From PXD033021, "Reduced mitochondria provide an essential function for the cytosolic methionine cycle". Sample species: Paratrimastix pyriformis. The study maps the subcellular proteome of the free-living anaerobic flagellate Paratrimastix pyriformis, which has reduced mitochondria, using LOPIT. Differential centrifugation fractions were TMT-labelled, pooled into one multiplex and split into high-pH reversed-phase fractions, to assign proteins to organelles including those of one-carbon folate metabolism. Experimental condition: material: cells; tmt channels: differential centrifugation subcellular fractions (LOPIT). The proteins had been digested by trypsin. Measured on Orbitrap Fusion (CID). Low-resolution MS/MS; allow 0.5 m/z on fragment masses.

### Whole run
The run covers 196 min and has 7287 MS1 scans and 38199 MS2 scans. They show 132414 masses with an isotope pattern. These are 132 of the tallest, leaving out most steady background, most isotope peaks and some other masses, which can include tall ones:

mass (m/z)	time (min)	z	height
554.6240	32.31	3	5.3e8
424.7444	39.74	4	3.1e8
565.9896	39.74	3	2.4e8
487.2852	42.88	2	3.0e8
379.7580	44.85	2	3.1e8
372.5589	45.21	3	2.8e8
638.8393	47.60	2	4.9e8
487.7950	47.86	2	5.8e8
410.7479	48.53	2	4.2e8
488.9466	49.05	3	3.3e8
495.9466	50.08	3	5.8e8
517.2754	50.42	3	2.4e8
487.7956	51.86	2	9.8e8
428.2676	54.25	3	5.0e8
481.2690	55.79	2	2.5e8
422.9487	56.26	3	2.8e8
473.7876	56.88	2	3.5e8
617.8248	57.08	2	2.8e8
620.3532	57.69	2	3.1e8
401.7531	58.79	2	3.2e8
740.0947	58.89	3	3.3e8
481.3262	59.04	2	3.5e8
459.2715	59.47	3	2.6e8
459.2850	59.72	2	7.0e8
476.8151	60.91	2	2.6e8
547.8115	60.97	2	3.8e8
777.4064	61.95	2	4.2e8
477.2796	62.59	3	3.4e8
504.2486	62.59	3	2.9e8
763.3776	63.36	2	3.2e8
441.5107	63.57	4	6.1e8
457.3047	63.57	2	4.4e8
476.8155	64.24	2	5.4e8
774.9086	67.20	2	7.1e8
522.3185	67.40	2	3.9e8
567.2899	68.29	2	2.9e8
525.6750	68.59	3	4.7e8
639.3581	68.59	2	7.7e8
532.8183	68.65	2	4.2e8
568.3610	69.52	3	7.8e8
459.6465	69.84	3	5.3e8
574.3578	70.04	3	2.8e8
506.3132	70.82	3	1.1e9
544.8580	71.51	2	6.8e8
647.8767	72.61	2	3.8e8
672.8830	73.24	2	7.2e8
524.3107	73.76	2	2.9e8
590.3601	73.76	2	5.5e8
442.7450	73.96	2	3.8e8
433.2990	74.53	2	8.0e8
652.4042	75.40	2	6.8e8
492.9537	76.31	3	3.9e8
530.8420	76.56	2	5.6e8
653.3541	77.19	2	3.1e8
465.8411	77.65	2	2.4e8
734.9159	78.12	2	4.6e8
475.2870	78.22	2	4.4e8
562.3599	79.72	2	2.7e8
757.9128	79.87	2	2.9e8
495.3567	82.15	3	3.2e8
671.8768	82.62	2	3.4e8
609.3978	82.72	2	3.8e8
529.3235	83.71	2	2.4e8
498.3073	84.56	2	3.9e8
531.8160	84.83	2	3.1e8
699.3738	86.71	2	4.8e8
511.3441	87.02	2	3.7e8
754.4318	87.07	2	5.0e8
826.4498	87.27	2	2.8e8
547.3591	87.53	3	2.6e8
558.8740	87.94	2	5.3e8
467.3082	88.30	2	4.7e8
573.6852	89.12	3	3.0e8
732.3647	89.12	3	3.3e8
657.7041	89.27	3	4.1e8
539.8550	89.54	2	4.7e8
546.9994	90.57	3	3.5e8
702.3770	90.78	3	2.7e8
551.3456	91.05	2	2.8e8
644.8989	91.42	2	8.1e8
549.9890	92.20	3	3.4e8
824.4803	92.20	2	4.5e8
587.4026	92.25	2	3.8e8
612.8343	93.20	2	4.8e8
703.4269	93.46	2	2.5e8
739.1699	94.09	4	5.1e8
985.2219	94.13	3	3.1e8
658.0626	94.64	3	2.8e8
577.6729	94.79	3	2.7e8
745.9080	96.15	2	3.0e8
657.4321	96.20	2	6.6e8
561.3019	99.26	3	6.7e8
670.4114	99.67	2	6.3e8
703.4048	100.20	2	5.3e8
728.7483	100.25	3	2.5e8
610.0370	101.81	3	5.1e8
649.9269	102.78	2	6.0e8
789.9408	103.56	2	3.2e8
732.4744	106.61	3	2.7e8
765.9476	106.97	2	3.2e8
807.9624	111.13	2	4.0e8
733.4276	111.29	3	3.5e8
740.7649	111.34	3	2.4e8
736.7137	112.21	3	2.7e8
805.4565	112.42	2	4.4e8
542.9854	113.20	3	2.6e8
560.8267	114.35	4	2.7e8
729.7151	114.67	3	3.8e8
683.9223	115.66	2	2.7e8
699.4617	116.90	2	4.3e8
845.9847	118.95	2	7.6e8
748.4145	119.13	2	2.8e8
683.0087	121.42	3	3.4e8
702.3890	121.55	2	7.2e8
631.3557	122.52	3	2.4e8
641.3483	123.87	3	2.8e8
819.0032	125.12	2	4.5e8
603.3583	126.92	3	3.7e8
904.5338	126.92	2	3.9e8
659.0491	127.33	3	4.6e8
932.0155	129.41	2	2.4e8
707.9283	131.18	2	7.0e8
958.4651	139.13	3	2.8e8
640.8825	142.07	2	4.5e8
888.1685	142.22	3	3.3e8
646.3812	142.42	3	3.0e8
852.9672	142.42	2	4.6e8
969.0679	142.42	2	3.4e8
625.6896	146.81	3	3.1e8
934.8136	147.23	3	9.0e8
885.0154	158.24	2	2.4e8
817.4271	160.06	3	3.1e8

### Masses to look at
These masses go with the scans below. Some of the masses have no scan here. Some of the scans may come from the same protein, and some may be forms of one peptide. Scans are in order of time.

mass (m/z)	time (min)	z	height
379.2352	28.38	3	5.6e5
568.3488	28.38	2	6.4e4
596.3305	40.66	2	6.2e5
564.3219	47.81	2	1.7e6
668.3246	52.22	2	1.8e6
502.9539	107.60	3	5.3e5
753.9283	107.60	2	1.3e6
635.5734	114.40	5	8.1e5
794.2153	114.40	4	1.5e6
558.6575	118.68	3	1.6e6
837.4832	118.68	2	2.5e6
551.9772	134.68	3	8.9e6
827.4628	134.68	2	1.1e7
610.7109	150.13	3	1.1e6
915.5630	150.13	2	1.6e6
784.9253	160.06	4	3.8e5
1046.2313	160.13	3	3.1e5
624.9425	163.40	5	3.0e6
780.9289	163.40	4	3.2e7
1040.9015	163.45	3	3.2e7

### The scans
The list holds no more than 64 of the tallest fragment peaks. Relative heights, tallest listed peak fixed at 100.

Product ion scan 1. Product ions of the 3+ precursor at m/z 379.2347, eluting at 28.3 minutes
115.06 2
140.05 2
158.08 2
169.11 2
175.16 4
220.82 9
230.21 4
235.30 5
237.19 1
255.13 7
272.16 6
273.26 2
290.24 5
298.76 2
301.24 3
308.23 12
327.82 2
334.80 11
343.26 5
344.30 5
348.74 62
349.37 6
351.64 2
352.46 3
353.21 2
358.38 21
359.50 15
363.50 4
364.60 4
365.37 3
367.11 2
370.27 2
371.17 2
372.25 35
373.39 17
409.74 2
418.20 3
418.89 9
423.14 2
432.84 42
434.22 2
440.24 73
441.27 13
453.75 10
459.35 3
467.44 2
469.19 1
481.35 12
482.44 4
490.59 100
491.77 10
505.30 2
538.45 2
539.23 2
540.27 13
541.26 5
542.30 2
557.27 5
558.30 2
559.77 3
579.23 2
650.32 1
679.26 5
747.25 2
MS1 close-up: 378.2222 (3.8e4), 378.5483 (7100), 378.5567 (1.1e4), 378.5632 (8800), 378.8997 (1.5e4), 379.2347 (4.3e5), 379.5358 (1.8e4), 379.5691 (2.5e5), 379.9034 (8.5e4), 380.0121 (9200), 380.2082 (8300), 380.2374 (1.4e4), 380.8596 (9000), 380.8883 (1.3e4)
Potential peptides:
* (tmt)-AAPARPAPR | 99%
Annotated peaks: 175.16: y1, 272.16: y2, 343.26: y3, 440.24: y4, 220.82: y4++, 418.20: y8++, 301.24: b1, 372.25: b2, 540.27: b4, 348.74: b5++, 432.84: b7++, 481.35: b8++, 158.08: y1-NH3, 255.13: y2-NH3, 344.30: a2, 541.26: b4 13C

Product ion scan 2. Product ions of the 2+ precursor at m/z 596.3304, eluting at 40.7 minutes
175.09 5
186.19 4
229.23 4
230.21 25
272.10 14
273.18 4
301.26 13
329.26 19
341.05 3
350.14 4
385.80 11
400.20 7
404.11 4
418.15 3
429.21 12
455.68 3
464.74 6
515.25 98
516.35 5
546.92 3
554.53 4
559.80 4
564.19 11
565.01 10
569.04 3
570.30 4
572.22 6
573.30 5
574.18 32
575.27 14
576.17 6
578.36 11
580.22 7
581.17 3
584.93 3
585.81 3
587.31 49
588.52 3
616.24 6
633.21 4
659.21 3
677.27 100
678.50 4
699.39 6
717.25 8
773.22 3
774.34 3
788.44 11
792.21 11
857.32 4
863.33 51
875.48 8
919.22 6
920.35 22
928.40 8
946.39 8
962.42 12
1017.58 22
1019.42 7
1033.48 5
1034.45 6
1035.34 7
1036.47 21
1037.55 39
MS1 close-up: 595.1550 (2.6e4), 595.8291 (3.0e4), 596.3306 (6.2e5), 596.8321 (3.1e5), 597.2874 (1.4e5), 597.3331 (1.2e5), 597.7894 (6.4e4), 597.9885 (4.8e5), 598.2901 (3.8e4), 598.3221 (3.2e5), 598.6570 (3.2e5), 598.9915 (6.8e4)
Potential peptides:
* (tmt)-VADTTASAAR | 99%
Annotated peaks: 175.09: y1, 404.11: y4, 677.27: y7, 792.21: y8, 863.33: y9, 329.26: b1, 400.20: b2, 515.25: b3, 616.24: b4, 717.25: b5, 788.44: b6, 875.48: b7, 946.39: b8, 1017.58: b9, 659.21: y7-H2O, 774.34: y8-H2O, 699.39: b5-H2O, 857.32: b7-H2O, 928.40: b8-H2O, 301.26: a1, 587.31: precursor-H2O++, 516.35: b3 13C

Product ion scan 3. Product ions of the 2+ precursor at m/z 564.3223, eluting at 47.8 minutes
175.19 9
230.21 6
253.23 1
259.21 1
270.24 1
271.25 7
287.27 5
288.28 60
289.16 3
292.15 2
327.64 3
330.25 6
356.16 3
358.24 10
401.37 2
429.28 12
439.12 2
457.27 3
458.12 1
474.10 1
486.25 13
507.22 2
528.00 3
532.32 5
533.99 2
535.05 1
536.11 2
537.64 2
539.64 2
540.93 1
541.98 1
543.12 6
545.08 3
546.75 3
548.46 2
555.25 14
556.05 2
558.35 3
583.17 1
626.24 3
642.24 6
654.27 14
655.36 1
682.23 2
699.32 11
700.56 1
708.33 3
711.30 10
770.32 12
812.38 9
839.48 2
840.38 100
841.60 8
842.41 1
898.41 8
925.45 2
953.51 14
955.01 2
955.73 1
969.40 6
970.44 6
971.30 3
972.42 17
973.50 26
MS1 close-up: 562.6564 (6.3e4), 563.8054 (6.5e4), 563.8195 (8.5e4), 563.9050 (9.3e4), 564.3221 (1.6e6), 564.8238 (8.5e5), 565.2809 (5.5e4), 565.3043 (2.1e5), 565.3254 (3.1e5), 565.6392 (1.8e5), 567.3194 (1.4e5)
Potential peptides:
* (tmt)-GAAGPAGELR | 99%
Annotated peaks: 175.19: y1, 288.28: y2, 642.24: y6, 699.32: y7, 770.32: y8, 287.27: b1, 358.24: b2, 429.28: b3, 486.25: b4, 654.27: b6, 711.30: b7, 840.38: b8, 953.51: b9, 271.25: y2-NH3, 457.27: y4-NH3, 330.25: a2, 812.38: a8, 555.25: precursor-H2O++, 655.36: b6 13C

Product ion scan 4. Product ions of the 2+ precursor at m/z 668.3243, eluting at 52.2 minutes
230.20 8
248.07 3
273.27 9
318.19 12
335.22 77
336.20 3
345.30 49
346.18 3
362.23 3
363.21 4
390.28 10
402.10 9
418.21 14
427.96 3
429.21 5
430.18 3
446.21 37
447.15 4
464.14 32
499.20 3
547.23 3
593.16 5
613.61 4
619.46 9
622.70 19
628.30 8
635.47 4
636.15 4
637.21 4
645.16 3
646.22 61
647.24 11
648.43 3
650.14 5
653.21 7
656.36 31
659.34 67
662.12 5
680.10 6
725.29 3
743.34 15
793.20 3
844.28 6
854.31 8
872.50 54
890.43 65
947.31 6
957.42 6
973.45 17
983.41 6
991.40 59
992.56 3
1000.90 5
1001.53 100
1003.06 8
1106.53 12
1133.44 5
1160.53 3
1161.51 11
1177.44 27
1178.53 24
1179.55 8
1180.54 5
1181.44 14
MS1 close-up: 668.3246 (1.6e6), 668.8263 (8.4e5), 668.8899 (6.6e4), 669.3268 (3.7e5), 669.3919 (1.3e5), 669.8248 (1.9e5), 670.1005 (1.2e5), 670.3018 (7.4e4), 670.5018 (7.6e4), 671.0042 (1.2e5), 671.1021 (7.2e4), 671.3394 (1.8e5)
Potential peptides:
* (tmt)-DTPLSEEC(cam)R | 99%
Annotated peaks: 335.22: y2, 464.14: y3, 593.16: y4, 890.43: y7, 991.40: y8, 345.30: b1, 446.21: b2, 656.36: b4, 743.34: b5, 872.50: b6, 1001.53: b7, 1161.51: b8, 318.19: y2-NH3, 429.21: b2-NH3, 725.29: b5-H2O, 983.41: b7-H2O, 418.21: a2, 973.45: y8-H2O or a7, 659.34: precursor-H2O++, 992.56: y8 13C

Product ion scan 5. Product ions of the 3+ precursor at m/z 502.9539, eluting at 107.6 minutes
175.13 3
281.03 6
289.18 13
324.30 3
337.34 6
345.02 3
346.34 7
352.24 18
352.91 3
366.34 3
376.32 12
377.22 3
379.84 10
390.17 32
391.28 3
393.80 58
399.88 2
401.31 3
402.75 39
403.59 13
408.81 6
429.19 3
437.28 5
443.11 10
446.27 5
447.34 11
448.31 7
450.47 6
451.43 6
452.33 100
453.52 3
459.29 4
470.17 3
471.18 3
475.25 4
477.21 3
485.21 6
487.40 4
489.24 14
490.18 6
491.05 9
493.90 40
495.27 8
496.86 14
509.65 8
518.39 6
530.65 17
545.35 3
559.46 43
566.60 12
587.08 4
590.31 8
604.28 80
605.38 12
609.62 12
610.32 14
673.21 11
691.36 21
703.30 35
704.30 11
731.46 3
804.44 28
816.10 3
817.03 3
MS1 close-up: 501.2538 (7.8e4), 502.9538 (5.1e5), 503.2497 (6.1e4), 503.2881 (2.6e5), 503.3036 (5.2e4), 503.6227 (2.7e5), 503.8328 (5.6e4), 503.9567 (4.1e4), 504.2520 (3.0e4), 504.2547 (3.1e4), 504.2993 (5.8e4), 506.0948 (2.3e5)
Potential peptides:
* (tmt)-AFAATLVDVTNR | 99%
Annotated peaks: 175.13: y1, 289.18: y2, 390.17: y3, 489.24: y4, 604.28: y5, 703.30: y6, 352.24: y6++, 408.81: y7++, 459.29: y8++, 495.27: y9++, 530.65: y10++, 590.31: b4, 691.36: b5, 804.44: b6, 402.75: b6++, 452.33: b7++, 509.65: b8++, 559.46: b9++, 610.32: b10++, 393.80: b6-H2O++, 391.28: y3 13C, 490.18: y4 13C, 605.38: y5 13C, 704.30: y6 13C

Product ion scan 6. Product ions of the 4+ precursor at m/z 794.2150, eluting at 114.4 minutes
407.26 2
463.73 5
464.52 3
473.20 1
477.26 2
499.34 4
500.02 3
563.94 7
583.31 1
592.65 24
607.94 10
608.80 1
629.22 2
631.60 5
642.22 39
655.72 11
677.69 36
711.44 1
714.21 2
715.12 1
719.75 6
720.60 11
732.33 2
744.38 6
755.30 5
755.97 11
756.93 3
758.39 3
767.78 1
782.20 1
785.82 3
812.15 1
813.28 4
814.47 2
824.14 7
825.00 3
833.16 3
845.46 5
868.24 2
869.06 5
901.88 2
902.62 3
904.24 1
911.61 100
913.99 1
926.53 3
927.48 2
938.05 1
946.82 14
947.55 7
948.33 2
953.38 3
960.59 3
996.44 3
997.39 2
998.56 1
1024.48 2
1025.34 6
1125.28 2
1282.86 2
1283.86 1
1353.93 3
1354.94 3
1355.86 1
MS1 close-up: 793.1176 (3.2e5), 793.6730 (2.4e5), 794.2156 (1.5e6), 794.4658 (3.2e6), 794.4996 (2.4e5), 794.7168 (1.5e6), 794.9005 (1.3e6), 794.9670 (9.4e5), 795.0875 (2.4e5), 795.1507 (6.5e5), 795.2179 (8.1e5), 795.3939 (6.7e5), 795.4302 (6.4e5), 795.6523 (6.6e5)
Potential peptides:
* (tmt)-EGAQVVIAEGVAPTLAEPVDAPK(tmt)PK(tmt) | 99%
Annotated peaks: 655.72: y8++, 607.94: y13+++, 946.82: y14++, 996.44: y15++, 926.53: b7, 592.65: b10++, 642.22: b11++, 1353.93: b12, 677.69: b12++, 833.16: b15++, 824.14: b15-H2O++, 1354.94: b12 13C

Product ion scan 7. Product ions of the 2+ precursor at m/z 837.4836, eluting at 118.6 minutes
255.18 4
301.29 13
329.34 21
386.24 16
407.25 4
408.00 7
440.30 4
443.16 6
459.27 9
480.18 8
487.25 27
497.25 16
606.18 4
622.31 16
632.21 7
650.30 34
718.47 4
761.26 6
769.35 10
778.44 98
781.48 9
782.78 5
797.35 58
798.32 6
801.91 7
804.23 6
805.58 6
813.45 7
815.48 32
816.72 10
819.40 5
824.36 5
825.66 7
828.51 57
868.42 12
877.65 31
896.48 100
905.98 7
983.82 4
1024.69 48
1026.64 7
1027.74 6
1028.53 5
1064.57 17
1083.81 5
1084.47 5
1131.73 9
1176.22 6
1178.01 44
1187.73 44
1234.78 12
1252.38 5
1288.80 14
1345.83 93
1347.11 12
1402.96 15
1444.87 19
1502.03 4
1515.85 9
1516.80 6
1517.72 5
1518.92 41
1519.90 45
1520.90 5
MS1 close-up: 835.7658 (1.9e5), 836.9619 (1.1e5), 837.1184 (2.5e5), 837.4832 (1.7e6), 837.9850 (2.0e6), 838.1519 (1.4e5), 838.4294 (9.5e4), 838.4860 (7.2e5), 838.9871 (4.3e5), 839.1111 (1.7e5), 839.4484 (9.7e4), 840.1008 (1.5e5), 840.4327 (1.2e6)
Potential peptides:
* (tmt)-VGTYFVPALGPAPR | 99%
Annotated peaks: 440.30: y4, 497.25: y5, 778.44: y8, 877.65: y9, 1024.69: y10, 1187.73: y11, 1288.80: y12, 1345.83: y13, 329.34: b1, 386.24: b2, 487.25: b3, 650.30: b4, 797.35: b5, 896.48: b6, 1064.57: b8, 1234.78: b10, 1402.96: b12, 255.18: y2-NH3, 480.18: y5-NH3, 301.29: a1, 459.27: a3, 622.31: a4, 769.35: a5, 868.42: a6, 828.51: precursor-H2O++, 798.32: b5 13C

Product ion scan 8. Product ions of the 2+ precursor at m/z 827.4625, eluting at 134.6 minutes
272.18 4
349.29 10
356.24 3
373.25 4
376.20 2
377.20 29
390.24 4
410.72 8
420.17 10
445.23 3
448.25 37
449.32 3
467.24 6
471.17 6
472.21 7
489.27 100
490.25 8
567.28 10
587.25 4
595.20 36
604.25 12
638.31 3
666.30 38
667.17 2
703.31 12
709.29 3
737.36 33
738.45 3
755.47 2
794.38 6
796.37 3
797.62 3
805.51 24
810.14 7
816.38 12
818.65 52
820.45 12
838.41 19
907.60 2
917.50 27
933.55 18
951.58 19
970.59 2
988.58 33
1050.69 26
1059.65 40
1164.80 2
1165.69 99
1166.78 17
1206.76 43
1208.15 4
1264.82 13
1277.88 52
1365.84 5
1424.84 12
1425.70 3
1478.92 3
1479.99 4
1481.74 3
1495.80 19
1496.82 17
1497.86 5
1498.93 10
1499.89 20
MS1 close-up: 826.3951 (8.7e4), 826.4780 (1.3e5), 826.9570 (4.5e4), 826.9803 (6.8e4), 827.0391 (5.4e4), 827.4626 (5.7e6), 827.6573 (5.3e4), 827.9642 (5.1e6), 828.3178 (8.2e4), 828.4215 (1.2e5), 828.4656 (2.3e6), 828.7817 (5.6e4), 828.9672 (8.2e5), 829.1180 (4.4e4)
Compared with scan 5, this peptide measures about 147.07 Da heavier. The peaks in common include scan 5's y3, y4, y5 and y6. Shifted by that mass: that scan's b4 to 737.36 (b5 here), b5 to 838.41 (b6 here), b6 to 951.58 (b7 here).
Potential peptides:
* (tmt)-FAFAATLVDVTNR | 99%
Annotated peaks: 390.24: y3, 489.27: y4, 604.25: y5, 703.31: y6, 816.38: y7, 917.50: y8, 988.58: y9, 1059.65: y10, 1206.76: y11, 1277.88: y12, 377.20: b1, 448.25: b2, 595.20: b3, 666.30: b4, 737.36: b5, 838.41: b6, 951.58: b7, 1050.69: b8, 1165.69: b9, 1264.82: b10, 1365.84: b11, 1479.99: b12, 272.18: y2-NH3, 373.25: y3-NH3, 471.17: y4-H2O, 472.21: y4-NH3, 587.25: y5-NH3, 970.59: y9-H2O, 820.45: b6-H2O, 933.55: b7-H2O, 349.29: a1, 420.17: a2, 567.28: a3, 638.31: a4, 709.29: a5, 818.65: precursor-H2O++, 449.32: b2 13C, 490.25: y4 13C, 667.17: b4 13C, 738.45: b5 13C, 1166.78: b9 13C

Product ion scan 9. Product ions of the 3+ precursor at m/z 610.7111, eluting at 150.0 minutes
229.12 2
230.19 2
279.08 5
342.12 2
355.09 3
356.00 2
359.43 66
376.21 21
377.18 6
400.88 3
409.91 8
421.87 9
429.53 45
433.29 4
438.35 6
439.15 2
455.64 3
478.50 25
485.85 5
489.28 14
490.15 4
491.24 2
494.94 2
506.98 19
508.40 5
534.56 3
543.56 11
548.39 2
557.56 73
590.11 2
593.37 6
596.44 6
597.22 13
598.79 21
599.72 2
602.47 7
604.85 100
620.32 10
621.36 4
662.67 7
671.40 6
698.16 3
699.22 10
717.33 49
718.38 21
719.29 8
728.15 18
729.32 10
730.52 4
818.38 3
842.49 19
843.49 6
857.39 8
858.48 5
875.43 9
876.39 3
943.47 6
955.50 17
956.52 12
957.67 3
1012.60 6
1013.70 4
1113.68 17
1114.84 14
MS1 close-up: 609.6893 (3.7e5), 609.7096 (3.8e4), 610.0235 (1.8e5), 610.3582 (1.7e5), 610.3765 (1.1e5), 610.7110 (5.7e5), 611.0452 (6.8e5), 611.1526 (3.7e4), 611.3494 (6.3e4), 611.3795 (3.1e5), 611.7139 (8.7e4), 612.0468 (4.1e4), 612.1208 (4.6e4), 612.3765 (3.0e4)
Potential peptides:
* (tmt)-LGLTDLIGTPMLK(tmt) | 99%
Annotated peaks: 376.21: y1, 489.28: y2, 620.32: y3, 717.33: y4, 359.43: y4++, 818.38: y5, 875.43: y6, 438.35: y6++, 494.94: y7++, 842.49: b6, 421.87: b6++, 955.50: b7, 478.50: b7++, 1012.60: b8, 506.98: b8++, 1113.68: b9, 557.56: b9++, 671.40: b11++, 728.15: b12++, 604.85: precursor-H2O+++, 377.18: y1 13C, 490.15: y2 13C, 621.36: y3 13C, 718.38: y4 13C, 843.49: b6 13C, 876.39: y6 13C, 956.52: b7 13C, 1013.70: b8 13C, 1114.84: b9 13C

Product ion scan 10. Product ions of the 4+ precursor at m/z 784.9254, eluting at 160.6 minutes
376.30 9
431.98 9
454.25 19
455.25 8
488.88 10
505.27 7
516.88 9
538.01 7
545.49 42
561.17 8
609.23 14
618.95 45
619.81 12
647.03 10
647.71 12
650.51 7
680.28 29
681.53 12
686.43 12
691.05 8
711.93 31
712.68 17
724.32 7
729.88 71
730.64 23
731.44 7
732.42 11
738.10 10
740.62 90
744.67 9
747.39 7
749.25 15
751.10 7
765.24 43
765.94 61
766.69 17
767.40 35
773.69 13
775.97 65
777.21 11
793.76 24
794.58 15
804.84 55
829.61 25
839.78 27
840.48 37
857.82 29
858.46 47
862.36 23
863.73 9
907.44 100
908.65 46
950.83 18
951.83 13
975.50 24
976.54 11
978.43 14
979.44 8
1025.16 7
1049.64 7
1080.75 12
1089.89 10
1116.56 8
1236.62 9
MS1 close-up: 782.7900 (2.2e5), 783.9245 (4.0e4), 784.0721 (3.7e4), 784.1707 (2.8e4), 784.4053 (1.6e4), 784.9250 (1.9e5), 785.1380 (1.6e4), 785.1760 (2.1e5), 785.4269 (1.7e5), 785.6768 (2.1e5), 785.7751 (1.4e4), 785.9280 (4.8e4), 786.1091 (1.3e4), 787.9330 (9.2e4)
Potential peptides:
* (tmt)-SFVSVILGGFGEGAGAPAVAAAAPTGEM(ox)K(tmt) | 99%
Annotated peaks: 376.30: y1, 907.44: y6, 454.25: y6++, 978.43: y7, 1049.64: y8, 729.88: y13++, 765.24: y14++, 793.76: y15++, 829.61: y16++, 857.82: y17++, 950.83: y19++, 650.51: b4, 749.25: b5, 862.36: b6, 975.50: b7, 1236.62: b10, 618.95: b10++, 711.93: b12++, 775.97: b14++, 804.84: b15++, 839.78: b16++, 505.27: y2-H2O, 976.54: b7 13C, 979.44: y7 13C

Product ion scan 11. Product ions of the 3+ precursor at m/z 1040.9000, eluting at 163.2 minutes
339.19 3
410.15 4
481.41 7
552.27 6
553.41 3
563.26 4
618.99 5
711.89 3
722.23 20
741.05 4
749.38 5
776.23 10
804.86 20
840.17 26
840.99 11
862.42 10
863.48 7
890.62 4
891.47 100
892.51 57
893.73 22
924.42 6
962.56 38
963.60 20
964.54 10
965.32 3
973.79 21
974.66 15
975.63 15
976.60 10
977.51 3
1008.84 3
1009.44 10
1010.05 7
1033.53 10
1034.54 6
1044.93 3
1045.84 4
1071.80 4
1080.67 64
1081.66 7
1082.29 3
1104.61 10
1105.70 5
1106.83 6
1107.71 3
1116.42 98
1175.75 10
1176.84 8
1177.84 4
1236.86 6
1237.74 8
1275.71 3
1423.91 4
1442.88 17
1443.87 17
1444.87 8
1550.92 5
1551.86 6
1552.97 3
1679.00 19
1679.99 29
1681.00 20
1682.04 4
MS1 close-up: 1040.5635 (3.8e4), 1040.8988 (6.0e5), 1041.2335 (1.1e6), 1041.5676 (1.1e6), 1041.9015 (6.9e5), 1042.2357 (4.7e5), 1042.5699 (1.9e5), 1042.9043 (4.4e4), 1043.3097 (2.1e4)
Against scan 10, this peptide measures about 15.99 Da lighter. Recurring here: that scan's b5, b6, b7, b10, b14++, b15++ and b16++. Moved by the same mass, divided by the ion's charge: that scan's y6 to 891.47, y7 to 962.56, y8 to 1033.53, y13++ to 722.23.
Potential peptides:
* (tmt)-SFVSVILGGFGEGAGAPAVAAAAPTGEMK(tmt) | 90%
Annotated peaks: 891.47: y6, 962.56: y7, 1033.53: y8, 1104.61: y9, 1175.75: y10, 1442.88: y13, 722.23: y13++, 563.26: b3, 749.38: b5, 862.42: b6, 975.63: b7, 1236.86: b10, 1550.92: b14, 776.23: b14++, 804.86: b15++, 1679.00: b16, 840.17: b16++, 973.79: b19++, 1009.44: b20++, 1275.71: b11-H2O, 863.48: b6 13C, 892.51: y6 13C, 963.60: y7 13C, 976.60: b7 13C, 1034.54: y8 13C, 1105.70: y9 13C, 1176.84: y10 13C, 1443.87: y13 13C

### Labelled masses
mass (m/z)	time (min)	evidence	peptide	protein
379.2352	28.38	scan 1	(tmt)-AAPARPAPR	Nucleolar protein 10 (A0ABQ8UDI8)
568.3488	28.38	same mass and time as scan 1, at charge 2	(tmt)-AAPARPAPR	Nucleolar protein 10 (A0ABQ8UDI8)
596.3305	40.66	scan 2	(tmt)-VADTTASAAR	Nucleolar protein 10 (A0ABQ8UDI8)
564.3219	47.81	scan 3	(tmt)-GAAGPAGELR	Nucleolar protein 10 (A0ABQ8UDI8)
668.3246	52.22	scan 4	(tmt)-DTPLSEEC(cam)R	Battenin (A0ABQ8ULC4)
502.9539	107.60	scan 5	(tmt)-AFAATLVDVTNR	NAD(P) transhydrogenase, mitochondrial (B0F474)
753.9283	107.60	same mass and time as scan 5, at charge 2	(tmt)-AFAATLVDVTNR	NAD(P) transhydrogenase, mitochondrial (B0F474)
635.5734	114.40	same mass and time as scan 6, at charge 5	(tmt)-EGAQVVIAEGVAPTLAEPVDAPK(tmt)PK(tmt)	Battenin (A0ABQ8ULC4)
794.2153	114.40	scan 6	(tmt)-EGAQVVIAEGVAPTLAEPVDAPK(tmt)PK(tmt)	Battenin (A0ABQ8ULC4)
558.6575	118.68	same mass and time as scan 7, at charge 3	(tmt)-VGTYFVPALGPAPR	Nucleolar protein 10 (A0ABQ8UDI8)
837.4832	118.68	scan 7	(tmt)-VGTYFVPALGPAPR	Nucleolar protein 10 (A0ABQ8UDI8)
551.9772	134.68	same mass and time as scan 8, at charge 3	(tmt)-FAFAATLVDVTNR	NAD(P) transhydrogenase, mitochondrial (B0F474)
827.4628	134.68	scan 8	(tmt)-FAFAATLVDVTNR	NAD(P) transhydrogenase, mitochondrial (B0F474)
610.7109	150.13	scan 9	(tmt)-LGLTDLIGTPMLK(tmt)	Nucleolar protein 10 (A0ABQ8UDI8)
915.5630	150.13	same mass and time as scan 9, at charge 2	(tmt)-LGLTDLIGTPMLK(tmt)	Nucleolar protein 10 (A0ABQ8UDI8)
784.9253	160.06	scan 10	(tmt)-SFVSVILGGFGEGAGAPAVAAAAPTGEM(ox)K(tmt)	NAD(P) transhydrogenase, mitochondrial (B0F474)
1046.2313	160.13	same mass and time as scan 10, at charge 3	(tmt)-SFVSVILGGFGEGAGAPAVAAAAPTGEM(ox)K(tmt)	NAD(P) transhydrogenase, mitochondrial (B0F474)
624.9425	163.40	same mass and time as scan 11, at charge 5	(tmt)-SFVSVILGGFGEGAGAPAVAAAAPTGEMK(tmt)	NAD(P) transhydrogenase, mitochondrial (B0F474)
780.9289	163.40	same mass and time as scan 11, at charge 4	(tmt)-SFVSVILGGFGEGAGAPAVAAAAPTGEMK(tmt)	NAD(P) transhydrogenase, mitochondrial (B0F474)
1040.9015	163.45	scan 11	(tmt)-SFVSVILGGFGEGAGAPAVAAAAPTGEMK(tmt)	NAD(P) transhydrogenase, mitochondrial (B0F474)

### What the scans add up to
- Scans 1, 2, 3, 7 and 9: 5 peptides of Nucleolar protein 10 (PAPYR_9278, A0ABQ8UDI8). These scans cover residues 336-349, 384-396, 726-735, 851-859 and 911-920 of its 1216 residues.
- Scans 4 and 6: 2 peptides of Battenin (PAPYR_4760, A0ABQ8ULC4). These scans cover residues 262-286 and 486-494 of its 583 residues.
- Scans 5, 8, 10 and 11: 3 peptides of NAD(P) transhydrogenase, mitochondrial (PAPYR_8461, B0F474). These scans cover residues 58-70 and 299-327 of its 1151 residues.